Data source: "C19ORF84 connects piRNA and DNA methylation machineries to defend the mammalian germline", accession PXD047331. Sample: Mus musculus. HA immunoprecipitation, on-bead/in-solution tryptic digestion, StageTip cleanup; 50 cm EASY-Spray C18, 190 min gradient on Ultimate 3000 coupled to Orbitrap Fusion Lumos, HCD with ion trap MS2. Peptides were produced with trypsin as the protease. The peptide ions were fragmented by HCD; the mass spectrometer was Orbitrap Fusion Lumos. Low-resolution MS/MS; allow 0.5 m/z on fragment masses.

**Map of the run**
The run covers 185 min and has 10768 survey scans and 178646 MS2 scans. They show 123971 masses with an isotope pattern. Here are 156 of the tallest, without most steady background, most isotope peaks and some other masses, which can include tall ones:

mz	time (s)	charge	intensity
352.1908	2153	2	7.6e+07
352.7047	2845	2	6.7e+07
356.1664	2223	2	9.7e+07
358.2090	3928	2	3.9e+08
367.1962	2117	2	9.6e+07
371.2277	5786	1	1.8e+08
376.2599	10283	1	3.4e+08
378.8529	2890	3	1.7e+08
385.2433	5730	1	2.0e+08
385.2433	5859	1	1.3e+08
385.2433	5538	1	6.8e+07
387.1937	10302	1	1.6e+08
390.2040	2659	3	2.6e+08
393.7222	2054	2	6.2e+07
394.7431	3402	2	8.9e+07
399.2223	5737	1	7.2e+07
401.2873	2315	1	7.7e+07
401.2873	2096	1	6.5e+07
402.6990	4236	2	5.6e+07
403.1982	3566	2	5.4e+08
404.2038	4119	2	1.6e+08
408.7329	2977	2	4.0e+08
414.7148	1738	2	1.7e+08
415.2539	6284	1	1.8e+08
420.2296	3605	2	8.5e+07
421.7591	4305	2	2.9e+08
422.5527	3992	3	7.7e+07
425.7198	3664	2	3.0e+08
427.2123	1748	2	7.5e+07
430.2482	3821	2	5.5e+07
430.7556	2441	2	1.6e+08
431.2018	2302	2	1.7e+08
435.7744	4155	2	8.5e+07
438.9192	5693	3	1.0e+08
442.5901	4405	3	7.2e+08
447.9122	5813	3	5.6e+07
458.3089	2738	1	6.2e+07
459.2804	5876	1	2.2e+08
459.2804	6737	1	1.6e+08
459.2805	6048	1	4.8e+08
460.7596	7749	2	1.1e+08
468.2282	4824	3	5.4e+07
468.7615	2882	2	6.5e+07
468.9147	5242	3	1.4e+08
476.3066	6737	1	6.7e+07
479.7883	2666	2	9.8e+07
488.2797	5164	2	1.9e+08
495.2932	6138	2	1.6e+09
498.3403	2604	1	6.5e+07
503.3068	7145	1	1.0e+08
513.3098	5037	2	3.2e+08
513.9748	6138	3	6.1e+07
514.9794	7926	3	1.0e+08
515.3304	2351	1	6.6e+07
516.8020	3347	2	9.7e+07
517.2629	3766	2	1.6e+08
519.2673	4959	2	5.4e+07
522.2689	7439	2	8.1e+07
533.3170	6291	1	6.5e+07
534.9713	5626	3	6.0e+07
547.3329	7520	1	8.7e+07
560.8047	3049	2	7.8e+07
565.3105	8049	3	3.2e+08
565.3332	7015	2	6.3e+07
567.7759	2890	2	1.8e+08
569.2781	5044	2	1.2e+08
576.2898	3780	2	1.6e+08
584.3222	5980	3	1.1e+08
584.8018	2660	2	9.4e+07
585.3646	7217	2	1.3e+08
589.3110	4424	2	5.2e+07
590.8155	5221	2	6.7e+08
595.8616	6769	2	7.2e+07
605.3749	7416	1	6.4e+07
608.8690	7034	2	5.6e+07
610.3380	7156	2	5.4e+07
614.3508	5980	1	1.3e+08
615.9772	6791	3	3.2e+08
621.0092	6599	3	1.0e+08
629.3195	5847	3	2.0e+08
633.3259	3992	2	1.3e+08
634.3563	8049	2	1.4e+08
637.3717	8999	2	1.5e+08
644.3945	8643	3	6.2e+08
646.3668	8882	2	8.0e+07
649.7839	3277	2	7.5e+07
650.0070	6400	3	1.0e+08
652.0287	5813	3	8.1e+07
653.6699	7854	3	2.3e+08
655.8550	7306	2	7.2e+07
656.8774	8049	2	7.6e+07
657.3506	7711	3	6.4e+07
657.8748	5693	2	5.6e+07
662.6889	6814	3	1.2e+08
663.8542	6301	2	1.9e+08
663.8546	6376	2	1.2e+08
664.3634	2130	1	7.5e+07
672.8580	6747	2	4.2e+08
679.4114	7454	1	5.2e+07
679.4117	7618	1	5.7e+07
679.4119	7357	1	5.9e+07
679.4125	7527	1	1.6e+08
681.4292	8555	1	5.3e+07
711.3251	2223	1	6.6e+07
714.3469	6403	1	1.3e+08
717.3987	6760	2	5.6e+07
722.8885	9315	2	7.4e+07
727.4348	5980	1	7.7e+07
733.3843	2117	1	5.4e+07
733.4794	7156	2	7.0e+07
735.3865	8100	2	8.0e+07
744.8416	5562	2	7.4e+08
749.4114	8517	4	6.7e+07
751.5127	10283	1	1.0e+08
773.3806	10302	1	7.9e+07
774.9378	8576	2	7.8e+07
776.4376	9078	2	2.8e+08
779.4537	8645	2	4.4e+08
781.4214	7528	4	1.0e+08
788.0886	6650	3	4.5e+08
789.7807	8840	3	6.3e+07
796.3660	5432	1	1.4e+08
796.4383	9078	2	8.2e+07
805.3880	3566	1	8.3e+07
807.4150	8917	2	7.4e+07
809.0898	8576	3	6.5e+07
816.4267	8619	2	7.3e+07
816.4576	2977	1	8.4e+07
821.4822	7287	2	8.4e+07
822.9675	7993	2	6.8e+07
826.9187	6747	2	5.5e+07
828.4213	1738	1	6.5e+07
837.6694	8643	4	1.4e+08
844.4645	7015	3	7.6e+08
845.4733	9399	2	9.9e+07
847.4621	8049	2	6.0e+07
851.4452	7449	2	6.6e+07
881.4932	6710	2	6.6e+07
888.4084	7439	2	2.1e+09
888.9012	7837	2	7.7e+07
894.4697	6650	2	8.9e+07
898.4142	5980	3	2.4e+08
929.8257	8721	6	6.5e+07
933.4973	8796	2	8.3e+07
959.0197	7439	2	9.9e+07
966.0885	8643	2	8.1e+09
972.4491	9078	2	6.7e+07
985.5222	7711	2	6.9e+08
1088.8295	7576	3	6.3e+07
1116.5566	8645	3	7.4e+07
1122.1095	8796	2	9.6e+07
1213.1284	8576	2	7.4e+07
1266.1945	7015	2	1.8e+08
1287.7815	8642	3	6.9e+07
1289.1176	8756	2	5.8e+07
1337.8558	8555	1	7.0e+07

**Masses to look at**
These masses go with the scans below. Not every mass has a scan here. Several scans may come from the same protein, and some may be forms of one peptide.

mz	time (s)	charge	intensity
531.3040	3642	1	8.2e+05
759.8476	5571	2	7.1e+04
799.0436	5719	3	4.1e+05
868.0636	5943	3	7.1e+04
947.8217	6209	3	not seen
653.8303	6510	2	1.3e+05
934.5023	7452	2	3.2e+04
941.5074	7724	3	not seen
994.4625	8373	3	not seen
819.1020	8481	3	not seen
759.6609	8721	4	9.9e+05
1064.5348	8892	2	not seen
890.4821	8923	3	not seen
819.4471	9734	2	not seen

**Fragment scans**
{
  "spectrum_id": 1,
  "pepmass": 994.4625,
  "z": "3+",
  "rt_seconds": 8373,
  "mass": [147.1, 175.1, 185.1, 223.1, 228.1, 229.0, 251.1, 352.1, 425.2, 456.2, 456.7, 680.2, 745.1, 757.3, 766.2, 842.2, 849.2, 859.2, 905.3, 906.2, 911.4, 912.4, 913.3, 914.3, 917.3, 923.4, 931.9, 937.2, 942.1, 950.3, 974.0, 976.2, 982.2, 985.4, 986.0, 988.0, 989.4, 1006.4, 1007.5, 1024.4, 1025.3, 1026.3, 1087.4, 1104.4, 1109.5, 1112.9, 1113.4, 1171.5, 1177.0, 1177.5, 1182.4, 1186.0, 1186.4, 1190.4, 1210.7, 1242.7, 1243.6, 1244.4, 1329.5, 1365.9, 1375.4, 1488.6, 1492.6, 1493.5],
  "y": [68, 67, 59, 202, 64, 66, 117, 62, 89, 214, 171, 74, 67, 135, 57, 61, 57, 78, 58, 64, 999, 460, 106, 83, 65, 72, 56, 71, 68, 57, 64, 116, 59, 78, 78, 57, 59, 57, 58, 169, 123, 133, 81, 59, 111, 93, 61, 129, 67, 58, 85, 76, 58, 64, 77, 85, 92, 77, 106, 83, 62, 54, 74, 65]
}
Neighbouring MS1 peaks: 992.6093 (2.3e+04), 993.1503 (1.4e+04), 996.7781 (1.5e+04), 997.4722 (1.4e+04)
Plausible peptides:
1. SYTSGNFTLM[Oxidation]QEIYSAFLPGGC[Carbamidomethyl]DHLR selected as M+1 [high]
Source protein: Gem-associated protein 5 (Gemin5, Q8BX17)
Assignments: [(175.1, "y(1)"), (425.2, "y(3)"), (911.4, "y(8)"), (456.2, "y(8)^2+"), (1024.4, "y(9)"), (1171.5, "y(10)"), (1329.5, "y(12)"), (1492.6, "y(13)"), (931.9, "y(16)^2+"), (1186.0, "y(20)^2+"), (1243.6, "y(21)^2+"), (1365.9, "y(24)^2+"), (251.1, "b(2)"), (352.1, "b(3)"), (1375.4, "b(12)"), (1488.6, "b(13)"), (1006.4, "y(9)-H2O"), (1007.5, "y(9)-NH3"), (1177.0, "y(20)-H2O^2+"), (1026.3, "b(18)-H2O^2+"), (223.1, "a(2)"), (757.3, "y(6) or b(7)"), (1112.9, "b(20)^2+ or y(19)^2+"), (912.4, "y(8) isotope"), (1025.3, "y(9) isotope"), (1493.5, "y(13) isotope")]

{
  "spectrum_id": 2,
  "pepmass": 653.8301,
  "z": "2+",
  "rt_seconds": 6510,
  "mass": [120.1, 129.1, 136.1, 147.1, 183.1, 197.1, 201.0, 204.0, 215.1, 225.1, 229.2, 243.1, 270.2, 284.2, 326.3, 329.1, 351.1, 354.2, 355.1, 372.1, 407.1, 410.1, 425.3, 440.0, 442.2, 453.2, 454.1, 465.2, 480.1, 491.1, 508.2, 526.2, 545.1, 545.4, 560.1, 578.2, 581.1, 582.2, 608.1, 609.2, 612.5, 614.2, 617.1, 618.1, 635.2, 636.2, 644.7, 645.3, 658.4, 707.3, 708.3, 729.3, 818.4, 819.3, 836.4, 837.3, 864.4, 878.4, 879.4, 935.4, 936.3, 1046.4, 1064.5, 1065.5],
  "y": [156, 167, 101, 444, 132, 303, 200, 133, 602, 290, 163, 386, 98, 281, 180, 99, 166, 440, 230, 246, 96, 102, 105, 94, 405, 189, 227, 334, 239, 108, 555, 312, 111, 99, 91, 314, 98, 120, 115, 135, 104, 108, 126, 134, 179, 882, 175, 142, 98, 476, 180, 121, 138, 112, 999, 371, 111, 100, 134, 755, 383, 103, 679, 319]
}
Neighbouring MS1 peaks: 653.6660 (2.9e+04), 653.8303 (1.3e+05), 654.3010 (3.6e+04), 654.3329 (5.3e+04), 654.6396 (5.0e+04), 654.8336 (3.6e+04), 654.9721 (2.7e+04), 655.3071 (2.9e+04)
Plausible peptides:
1. ELEVEEINFGK [very high]
Source protein: Ankyrin repeat, SAM and basic leucine zipper domain-containing protein 1 (Asz1, Q8VD46)
Assignments: [(147.1, "y(1)"), (204.0, "y(2)"), (351.1, "y(3)"), (465.2, "y(4)"), (578.2, "y(5)"), (707.3, "y(6)"), (836.4, "y(7)"), (935.4, "y(8)"), (1064.5, "y(9)"), (243.1, "b(2)"), (372.1, "b(3)"), (729.3, "b(6)"), (129.1, "y(1)-H2O"), (818.4, "y(7)-H2O"), (1046.4, "y(9)-H2O"), (225.1, "b(2)-H2O"), (453.2, "b(4)-H2O"), (582.2, "b(5)-H2O"), (215.1, "a(2)"), (354.2, "b(3)-H2O or y(6)^2+"), (644.7, "prec-H2O^2+"), (120.1, "immonium F"), (708.3, "y(6) isotope"), (837.3, "y(7) isotope"), (936.3, "y(8) isotope"), (1065.5, "y(9) isotope")]

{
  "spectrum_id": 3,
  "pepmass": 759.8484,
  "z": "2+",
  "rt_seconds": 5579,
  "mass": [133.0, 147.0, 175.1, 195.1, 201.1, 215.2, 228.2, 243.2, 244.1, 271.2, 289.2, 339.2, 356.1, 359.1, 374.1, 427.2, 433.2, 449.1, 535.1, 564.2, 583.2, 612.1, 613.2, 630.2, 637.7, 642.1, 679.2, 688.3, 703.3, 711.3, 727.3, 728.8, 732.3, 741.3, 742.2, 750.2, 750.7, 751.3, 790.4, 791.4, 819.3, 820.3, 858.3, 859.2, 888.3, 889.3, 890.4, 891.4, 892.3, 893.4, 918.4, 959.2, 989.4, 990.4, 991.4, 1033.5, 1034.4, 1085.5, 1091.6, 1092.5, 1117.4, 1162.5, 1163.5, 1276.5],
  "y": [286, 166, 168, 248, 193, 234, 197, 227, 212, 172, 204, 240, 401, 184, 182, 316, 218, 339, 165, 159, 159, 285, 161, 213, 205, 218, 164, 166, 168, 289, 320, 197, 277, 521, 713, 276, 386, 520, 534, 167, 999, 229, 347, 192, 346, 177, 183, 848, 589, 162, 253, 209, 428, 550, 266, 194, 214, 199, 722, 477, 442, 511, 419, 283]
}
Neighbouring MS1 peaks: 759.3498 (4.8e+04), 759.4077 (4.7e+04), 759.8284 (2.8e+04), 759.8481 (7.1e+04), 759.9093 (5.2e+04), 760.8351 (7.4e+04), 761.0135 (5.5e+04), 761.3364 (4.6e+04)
Plausible peptides:
1. ELNEDVSADLEER [very high]
Source protein: Gem-associated protein 5 (Gemin5, Q8BX17)
Assignments: [(175.1, "y(1)"), (433.2, "y(3)"), (732.3, "y(6)"), (819.3, "y(7)"), (918.4, "y(8)"), (1033.5, "y(9)"), (1162.5, "y(10)"), (1276.5, "y(11)"), (243.2, "b(2)"), (858.3, "b(8)"), (339.2, "b(3)-H2O"), (583.2, "b(5)-H2O"), (215.2, "a(2)"), (750.7, "prec-H2O^2+"), (820.3, "y(7) isotope"), (859.2, "b(8) isotope"), (1163.5, "y(10) isotope")]

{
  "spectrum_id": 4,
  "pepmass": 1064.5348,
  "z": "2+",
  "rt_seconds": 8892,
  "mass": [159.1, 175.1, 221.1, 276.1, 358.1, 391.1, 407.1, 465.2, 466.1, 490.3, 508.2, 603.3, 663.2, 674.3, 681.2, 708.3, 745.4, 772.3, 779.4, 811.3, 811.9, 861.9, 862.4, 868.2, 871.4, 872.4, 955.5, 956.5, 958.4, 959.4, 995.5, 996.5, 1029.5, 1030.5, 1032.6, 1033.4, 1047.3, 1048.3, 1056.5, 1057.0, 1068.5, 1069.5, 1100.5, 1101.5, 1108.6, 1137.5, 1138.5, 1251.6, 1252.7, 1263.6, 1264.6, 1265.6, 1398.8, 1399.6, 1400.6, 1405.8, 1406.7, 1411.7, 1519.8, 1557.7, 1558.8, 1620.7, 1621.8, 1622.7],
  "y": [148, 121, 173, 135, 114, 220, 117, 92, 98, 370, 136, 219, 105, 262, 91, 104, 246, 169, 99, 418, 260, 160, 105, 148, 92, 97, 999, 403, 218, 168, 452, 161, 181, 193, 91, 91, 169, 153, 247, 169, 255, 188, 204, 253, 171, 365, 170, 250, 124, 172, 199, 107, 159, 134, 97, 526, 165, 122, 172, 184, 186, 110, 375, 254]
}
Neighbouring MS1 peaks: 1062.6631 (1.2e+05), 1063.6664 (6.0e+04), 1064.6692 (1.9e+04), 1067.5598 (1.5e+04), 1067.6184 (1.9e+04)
Plausible peptides:
1. YGWTPLM[Oxidation]YAASVANAELVR [very high]
Source protein: Ankyrin repeat, SAM and basic leucine zipper domain-containing protein 1 (Asz1, Q8VD46)
Assignments: [(175.1, "y(1)"), (772.3, "y(7)"), (871.4, "y(8)"), (958.4, "y(9)"), (1029.5, "y(10)"), (1100.5, "y(11)"), (1263.6, "y(12)"), (1620.7, "y(15)"), (811.3, "y(15)^2+"), (221.1, "b(2)"), (407.1, "b(3)"), (508.2, "b(4)"), (490.3, "b(4)-H2O"), (159.1, "immonium W"), (959.4, "y(9) isotope")]

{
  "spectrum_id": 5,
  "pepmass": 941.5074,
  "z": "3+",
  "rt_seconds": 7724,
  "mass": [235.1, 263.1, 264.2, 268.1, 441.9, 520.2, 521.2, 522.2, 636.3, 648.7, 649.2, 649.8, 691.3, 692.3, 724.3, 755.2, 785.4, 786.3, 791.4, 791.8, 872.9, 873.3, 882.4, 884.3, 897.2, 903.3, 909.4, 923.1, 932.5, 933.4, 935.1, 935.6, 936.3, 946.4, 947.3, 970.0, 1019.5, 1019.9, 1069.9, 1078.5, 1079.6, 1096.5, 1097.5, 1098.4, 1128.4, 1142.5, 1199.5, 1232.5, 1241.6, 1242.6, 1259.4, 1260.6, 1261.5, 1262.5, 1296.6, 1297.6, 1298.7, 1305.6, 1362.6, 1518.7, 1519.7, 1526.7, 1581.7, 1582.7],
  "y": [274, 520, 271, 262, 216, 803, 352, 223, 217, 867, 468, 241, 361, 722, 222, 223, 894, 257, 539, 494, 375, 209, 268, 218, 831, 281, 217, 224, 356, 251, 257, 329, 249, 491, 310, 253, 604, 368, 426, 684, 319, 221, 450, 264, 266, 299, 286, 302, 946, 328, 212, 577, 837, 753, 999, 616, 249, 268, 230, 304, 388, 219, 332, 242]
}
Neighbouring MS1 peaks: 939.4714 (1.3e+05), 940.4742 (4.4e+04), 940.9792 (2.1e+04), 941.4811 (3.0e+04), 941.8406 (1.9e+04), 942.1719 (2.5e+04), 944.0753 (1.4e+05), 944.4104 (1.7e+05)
Plausible peptides:
1. VTLKDDIPPVYPTSPGPVPITLAM[Oxidation]ER [very high]
Source protein: MKIAA4127 protein (Bltp3a, Q570Z6)
Assignments: [(522.2, "y(4)"), (946.4, "y(8)"), (1142.5, "y(10)"), (1199.5, "y(11)"), (1296.6, "y(12)"), (648.7, "y(12)^2+"), (692.3, "y(13)^2+"), (1581.7, "y(15)"), (791.4, "y(15)^2+"), (872.9, "y(16)^2+"), (1019.5, "y(19)^2+"), (1362.6, "y(25)^2+"), (785.4, "b(7)"), (882.4, "b(8)"), (441.9, "b(8)^2+"), (1078.5, "b(10)"), (1241.6, "b(11)"), (1526.7, "b(14)"), (1260.6, "b(24)^2+"), (935.6, "prec-H2O^3+"), (786.3, "b(7) isotope"), (947.3, "y(8) isotope"), (1079.6, "b(10) isotope"), (1242.6, "b(11) isotope"), (1297.6, "y(12) isotope"), (1582.7, "y(15) isotope")]

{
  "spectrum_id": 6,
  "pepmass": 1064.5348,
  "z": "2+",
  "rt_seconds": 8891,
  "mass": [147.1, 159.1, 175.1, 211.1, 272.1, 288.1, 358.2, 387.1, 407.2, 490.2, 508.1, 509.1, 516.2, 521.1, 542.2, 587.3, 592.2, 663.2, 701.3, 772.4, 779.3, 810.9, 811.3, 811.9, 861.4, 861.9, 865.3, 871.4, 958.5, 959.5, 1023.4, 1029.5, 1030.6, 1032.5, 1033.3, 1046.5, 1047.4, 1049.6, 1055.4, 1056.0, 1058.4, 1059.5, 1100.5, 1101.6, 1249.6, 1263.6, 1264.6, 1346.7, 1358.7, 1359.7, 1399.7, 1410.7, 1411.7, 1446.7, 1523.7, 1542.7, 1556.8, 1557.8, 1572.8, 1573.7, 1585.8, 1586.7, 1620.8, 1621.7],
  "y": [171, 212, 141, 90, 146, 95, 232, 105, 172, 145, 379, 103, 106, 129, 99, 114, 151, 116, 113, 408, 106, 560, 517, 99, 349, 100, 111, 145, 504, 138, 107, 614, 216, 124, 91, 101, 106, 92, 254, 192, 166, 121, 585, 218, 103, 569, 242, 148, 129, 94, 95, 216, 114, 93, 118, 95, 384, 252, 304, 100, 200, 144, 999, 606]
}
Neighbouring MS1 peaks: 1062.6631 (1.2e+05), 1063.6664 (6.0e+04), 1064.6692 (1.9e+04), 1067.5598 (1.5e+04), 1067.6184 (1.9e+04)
The same precursor as scan 4 and at about the same time. Shared peaks include scan 4's y(7), y(8), y(9), y(10), y(11), y(12), y(15) and y(15)^2+.
Plausible peptides:
1. YGWTPLM[Oxidation]YAASVANAELVR [very high]
Source protein: Ankyrin repeat, SAM and basic leucine zipper domain-containing protein 1 (Asz1, Q8VD46)
Assignments: [(175.1, "y(1)"), (387.1, "y(3)"), (516.2, "y(4)"), (587.3, "y(5)"), (701.3, "y(6)"), (772.4, "y(7)"), (871.4, "y(8)"), (958.5, "y(9)"), (1029.5, "y(10)"), (1100.5, "y(11)"), (1263.6, "y(12)"), (1410.7, "y(13)"), (1523.7, "y(14)"), (1620.8, "y(15)"), (810.9, "y(15)^2+"), (861.4, "y(16)^2+"), (407.2, "b(3)"), (508.1, "b(4)"), (865.3, "b(7)"), (490.2, "b(4)-H2O"), (1399.7, "a(13)"), (1055.4, "prec-H2O^2+"), (159.1, "immonium W"), (509.1, "b(4) isotope"), (959.5, "y(9) isotope"), (1030.6, "y(10) isotope"), (1101.6, "y(11) isotope"), (1264.6, "y(12) isotope"), (1411.7, "y(13) isotope"), (1621.7, "y(15) isotope")]

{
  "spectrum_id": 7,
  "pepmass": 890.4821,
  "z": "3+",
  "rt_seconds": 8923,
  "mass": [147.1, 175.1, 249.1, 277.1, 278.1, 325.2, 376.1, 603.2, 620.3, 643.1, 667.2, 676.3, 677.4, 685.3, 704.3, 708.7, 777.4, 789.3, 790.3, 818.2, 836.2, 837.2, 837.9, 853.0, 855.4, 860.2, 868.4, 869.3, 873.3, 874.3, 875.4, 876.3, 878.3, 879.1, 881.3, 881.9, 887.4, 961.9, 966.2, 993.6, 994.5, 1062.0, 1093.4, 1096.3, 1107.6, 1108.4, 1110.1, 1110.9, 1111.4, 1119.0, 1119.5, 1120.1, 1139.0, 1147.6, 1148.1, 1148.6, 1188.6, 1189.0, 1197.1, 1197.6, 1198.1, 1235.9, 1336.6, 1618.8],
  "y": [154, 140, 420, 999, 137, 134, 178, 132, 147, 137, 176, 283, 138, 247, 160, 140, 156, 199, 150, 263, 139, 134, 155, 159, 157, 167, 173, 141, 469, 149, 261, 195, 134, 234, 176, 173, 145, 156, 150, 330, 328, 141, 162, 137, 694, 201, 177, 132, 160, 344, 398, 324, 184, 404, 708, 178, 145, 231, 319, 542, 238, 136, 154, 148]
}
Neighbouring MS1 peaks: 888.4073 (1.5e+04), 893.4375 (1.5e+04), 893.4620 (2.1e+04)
Plausible peptides:
1. FEVGPGAAVHSPLATQNGFLQFLLR [very high]
Source protein: MKIAA4127 protein (Bltp3a, Q570Z6)
Assignments: [(175.1, "y(1)"), (676.3, "y(5)"), (789.3, "y(6)"), (993.6, "y(8)"), (1107.6, "y(9)"), (1336.6, "y(11)"), (704.3, "y(12)^2+"), (853.0, "y(15)^2+"), (1119.5, "y(21)^2+"), (1148.1, "y(22)^2+"), (1197.6, "y(23)^2+"), (277.1, "b(2)"), (376.1, "b(3)"), (667.2, "b(14)^2+"), (1110.1, "y(21)-H2O^2+"), (249.1, "a(2)"), (677.4, "y(5) isotope")]

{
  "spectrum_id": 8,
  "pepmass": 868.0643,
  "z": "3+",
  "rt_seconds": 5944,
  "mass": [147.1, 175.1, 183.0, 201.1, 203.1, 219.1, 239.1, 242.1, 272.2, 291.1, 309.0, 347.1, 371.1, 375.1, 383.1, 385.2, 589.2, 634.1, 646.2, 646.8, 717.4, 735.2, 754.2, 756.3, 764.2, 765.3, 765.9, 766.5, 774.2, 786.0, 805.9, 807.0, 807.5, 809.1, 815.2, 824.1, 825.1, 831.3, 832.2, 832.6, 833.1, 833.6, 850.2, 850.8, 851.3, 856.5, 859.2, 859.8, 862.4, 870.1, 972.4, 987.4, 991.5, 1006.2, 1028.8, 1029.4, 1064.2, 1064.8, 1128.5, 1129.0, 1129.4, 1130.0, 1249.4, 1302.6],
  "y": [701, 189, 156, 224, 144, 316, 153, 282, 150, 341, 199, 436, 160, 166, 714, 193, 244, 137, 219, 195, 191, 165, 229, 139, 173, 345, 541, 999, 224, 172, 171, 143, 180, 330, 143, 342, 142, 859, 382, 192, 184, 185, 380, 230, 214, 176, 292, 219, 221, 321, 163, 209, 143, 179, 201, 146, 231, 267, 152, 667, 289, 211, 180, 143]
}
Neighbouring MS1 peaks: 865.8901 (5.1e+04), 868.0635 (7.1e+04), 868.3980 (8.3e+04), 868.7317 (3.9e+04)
Plausible peptides: no confident match

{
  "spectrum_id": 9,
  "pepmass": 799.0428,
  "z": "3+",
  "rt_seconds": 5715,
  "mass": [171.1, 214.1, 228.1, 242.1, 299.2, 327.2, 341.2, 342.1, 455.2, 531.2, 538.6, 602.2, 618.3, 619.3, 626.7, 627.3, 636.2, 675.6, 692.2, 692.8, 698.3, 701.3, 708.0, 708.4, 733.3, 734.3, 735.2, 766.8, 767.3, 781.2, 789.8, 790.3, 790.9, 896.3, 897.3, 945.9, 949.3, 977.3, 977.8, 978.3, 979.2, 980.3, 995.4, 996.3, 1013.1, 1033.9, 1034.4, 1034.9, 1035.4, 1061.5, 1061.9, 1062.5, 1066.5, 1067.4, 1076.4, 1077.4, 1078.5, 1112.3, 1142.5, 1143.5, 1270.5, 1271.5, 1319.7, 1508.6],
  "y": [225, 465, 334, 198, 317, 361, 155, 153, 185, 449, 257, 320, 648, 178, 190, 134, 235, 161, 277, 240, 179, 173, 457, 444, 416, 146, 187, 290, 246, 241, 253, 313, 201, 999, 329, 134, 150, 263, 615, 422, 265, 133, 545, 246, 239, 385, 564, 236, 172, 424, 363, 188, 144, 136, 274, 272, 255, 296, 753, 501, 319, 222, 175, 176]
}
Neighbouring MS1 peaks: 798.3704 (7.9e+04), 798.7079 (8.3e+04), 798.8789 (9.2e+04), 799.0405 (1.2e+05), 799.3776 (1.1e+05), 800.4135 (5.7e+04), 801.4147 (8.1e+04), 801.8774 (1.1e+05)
Plausible peptides:
1. LQELNAHIVVSDPEDSTDC[Carbamidomethyl]PR [low]
Source protein: Serine/threonine-protein kinase N2 (Pkn2, Q8BWW9), if the peptide is right
Assignments: [(735.2, "y(6)"), (1076.4, "y(9)"), (538.6, "y(9)^2+"), (1013.1, "y(18)^2+"), (242.1, "b(2)"), (1319.7, "b(12)"), (214.1, "a(2)")]

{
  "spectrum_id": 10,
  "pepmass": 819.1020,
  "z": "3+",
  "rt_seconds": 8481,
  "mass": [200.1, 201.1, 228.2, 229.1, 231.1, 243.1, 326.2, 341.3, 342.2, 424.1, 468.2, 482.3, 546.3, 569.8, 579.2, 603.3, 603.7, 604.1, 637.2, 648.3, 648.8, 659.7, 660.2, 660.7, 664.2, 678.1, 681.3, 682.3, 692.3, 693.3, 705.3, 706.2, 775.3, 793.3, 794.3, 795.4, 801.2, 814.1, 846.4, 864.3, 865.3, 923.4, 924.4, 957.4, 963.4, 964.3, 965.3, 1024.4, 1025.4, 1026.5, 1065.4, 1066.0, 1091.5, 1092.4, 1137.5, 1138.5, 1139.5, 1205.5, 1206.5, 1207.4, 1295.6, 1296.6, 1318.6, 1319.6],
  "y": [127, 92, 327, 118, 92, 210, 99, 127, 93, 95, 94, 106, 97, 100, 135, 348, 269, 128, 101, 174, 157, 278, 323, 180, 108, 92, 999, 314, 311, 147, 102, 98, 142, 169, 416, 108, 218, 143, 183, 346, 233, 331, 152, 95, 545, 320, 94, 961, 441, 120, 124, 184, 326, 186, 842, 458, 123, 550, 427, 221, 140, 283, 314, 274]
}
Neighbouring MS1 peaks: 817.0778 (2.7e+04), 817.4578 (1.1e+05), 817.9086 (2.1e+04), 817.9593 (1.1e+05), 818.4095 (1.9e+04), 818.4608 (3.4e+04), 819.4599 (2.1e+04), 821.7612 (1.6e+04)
Plausible peptides:
1. [Gln->pyro-Glu]-QC[Carbamidomethyl]GHLITAVQNIITELPVNSHK [high]
Source protein: Ankyrin repeat, SAM and basic leucine zipper domain-containing protein 1 (Asz1, Q8VD46)
Assignments: [(243.1, "y(4)^2+"), (681.3, "y(6)"), (341.3, "y(6)^2+"), (794.3, "y(7)"), (923.4, "y(8)"), (1024.4, "y(9)"), (1137.5, "y(10)"), (579.2, "b(5)"), (692.3, "b(6)"), (793.3, "b(7)"), (864.3, "b(8)"), (963.4, "b(9)"), (482.3, "b(9)^2+"), (1091.5, "b(10)"), (546.3, "b(10)^2+"), (1205.5, "b(11)"), (603.3, "b(11)^2+"), (1318.6, "b(12)"), (660.2, "b(12)^2+"), (775.3, "b(7)-H2O"), (846.4, "b(8)-H2O"), (682.3, "y(6) isotope"), (693.3, "b(6) isotope"), (795.4, "y(7) isotope"), (865.3, "b(8) isotope"), (924.4, "y(8) isotope"), (964.3, "b(9) isotope"), (1025.4, "y(9) isotope"), (1092.4, "b(10) isotope"), (1138.5, "y(10) isotope"), (1206.5, "b(11) isotope"), (1319.6, "b(12) isotope")]

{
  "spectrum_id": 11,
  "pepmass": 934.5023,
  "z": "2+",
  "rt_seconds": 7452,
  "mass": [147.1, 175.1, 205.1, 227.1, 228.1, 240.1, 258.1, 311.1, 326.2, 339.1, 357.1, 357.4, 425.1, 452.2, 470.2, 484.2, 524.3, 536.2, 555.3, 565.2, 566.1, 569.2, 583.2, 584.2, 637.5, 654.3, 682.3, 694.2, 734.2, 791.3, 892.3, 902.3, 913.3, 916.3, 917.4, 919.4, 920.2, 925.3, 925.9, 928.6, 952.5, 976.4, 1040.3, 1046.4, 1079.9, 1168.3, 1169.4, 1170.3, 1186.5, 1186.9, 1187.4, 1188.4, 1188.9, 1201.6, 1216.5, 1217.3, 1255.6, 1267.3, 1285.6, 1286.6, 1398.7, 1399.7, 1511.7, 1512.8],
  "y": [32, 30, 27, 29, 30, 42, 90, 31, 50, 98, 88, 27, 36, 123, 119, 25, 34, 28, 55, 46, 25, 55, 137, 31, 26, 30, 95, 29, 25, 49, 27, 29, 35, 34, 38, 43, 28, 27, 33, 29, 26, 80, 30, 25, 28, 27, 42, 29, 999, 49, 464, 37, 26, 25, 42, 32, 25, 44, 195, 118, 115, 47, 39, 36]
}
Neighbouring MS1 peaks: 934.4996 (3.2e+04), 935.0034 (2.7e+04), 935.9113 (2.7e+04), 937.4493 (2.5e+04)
Plausible peptides:
1. EQVLLVPLGQGLGC[Carbamidomethyl]QEK [very high]
Source protein: MKIAA4127 protein (Bltp3a, Q570Z6)
Assignments: [(147.1, "y(1)"), (734.2, "y(6)"), (791.3, "y(7)"), (919.4, "y(8)"), (976.4, "y(9)"), (1186.5, "y(11)"), (1285.6, "y(12)"), (1398.7, "y(13)"), (1511.7, "y(14)"), (357.1, "b(3)"), (470.2, "b(4)"), (583.2, "b(5)"), (682.3, "b(6)"), (902.3, "y(8)-NH3"), (1169.4, "y(11)-NH3"), (240.1, "b(2)-H2O"), (339.1, "b(3)-H2O"), (452.2, "b(4)-H2O"), (565.2, "b(5)-H2O"), (555.3, "a(5)"), (654.3, "a(6)"), (258.1, "b(2) or y(2)-H2O"), (584.2, "b(5) isotope"), (1170.3, "y(11)-NH3 isotope"), (1286.6, "y(12) isotope"), (1399.7, "y(13) isotope"), (1512.8, "y(14) isotope")]

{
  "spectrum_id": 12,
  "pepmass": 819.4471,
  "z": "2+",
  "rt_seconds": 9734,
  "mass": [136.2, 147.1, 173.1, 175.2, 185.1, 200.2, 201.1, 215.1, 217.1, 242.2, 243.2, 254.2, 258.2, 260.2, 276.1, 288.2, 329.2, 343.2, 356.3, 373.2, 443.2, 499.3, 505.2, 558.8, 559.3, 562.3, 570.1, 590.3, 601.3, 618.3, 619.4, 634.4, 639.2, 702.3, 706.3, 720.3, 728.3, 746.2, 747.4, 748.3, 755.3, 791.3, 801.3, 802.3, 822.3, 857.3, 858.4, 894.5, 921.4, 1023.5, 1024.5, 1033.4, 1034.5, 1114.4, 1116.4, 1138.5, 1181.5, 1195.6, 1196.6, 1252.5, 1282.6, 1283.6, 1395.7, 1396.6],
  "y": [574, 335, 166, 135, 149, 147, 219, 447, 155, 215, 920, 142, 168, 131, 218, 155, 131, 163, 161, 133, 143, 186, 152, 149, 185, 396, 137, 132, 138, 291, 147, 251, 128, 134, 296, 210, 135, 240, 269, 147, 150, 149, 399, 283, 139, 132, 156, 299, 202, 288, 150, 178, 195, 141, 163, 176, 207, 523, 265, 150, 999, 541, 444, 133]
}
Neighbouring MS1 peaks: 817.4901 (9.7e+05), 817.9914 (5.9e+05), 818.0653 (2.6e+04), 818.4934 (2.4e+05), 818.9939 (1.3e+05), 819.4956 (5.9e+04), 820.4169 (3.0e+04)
Plausible peptides:
1. LEISGDEFLNFLLK [very high]
Source protein: Ankyrin repeat, SAM and basic leucine zipper domain-containing protein 1 (Asz1, Q8VD46)
Assignments: [(147.1, "y(1)"), (260.2, "y(2)"), (373.2, "y(3)"), (634.4, "y(5)"), (747.4, "y(6)"), (894.5, "y(7)"), (1023.5, "y(8)"), (1138.5, "y(9)"), (1195.6, "y(10)"), (1282.6, "y(11)"), (1395.7, "y(12)"), (243.2, "b(2)"), (443.2, "b(4)"), (242.2, "y(2)-H2O"), (215.1, "a(2)"), (356.3, "b(3) or y(3)-NH3"), (748.3, "y(6) isotope"), (1024.5, "y(8) isotope"), (1196.6, "y(10) isotope"), (1283.6, "y(11) isotope"), (1396.6, "y(12) isotope")]

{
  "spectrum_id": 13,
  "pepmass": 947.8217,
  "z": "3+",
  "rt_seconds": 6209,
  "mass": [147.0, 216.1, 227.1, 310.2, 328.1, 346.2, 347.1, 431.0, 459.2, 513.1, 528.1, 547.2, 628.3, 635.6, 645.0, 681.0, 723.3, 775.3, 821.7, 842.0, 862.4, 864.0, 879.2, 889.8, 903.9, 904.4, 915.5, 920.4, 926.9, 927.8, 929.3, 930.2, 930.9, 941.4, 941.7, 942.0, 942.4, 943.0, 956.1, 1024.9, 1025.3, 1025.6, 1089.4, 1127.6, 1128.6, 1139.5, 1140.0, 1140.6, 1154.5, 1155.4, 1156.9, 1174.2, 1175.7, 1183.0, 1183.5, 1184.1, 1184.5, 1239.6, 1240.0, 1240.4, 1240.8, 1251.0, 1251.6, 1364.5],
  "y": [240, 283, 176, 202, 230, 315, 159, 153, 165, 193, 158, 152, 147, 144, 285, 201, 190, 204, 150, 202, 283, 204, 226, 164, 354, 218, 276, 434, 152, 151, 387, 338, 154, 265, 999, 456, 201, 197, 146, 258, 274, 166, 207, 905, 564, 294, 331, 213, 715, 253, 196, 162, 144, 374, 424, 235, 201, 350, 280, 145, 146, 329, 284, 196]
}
Plausible peptides:
1. QSM[Oxidation]LSTQNQYSTLSKPAALTGTLEVR selected as M+1 [high]
Source protein: Serine/threonine-protein kinase N2 (Pkn2, Q8BWW9)
Assignments: [(1127.6, "y(11)"), (903.9, "y(17)^2+"), (1025.3, "y(19)^2+"), (1089.4, "y(20)^2+"), (1140.0, "y(21)^2+"), (1183.5, "y(22)^2+"), (1239.6, "y(23)^2+"), (216.1, "b(2)"), (346.2, "b(3)-NH3"), (459.2, "b(4)-NH3"), (775.3, "y(7) or b(7)-NH3"), (1128.6, "y(11) isotope")]

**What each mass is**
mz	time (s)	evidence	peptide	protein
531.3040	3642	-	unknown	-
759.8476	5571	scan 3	ELNEDVSADLEER	Gemin5
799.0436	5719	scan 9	LQELNAHIVVSDPEDSTDC[Carbamidomethyl]PR (only a guess)	Pkn2, if the peptide is right
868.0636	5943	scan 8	unknown	-
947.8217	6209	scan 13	QSM[Oxidation]LSTQNQYSTLSKPAALTGTLEVR selected as M+1	Pkn2
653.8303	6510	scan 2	ELEVEEINFGK	Asz1
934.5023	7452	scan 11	EQVLLVPLGQGLGC[Carbamidomethyl]QEK	Bltp3a
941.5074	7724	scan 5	VTLKDDIPPVYPTSPGPVPITLAM[Oxidation]ER	Bltp3a
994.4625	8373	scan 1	SYTSGNFTLM[Oxidation]QEIYSAFLPGGC[Carbamidomethyl]DHLR selected as M+1	Gemin5
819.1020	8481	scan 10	[Gln->pyro-Glu]-QC[Carbamidomethyl]GHLITAVQNIITELPVNSHK	Asz1
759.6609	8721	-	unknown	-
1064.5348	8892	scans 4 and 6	YGWTPLM[Oxidation]YAASVANAELVR	Asz1
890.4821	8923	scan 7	FEVGPGAAVHSPLATQNGFLQFLLR	Bltp3a
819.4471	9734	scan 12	LEISGDEFLNFLLK	Asz1

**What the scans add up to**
- Scans 1 and 3: 2 peptides of Gem-associated protein 5 (Gemin5, Q8BX17). These scans cover residues 877-889 and 1234-1259 of its 1502 residues.
- Scans 2, 4, 6, 10 and 12: 4 peptides of Ankyrin repeat, SAM and basic leucine zipper domain-containing protein 1 (Asz1, Q8VD46). These scans cover residues 78-96, 332-342, 349-362 and 366-387 of its 475 residues.
- Scans 5, 7 and 11: 3 peptides of MKIAA4127 protein (Bltp3a, Q570Z6). These scans cover residues 1334-1358, 1396-1421 and 1455-1471 of its 1510 residues.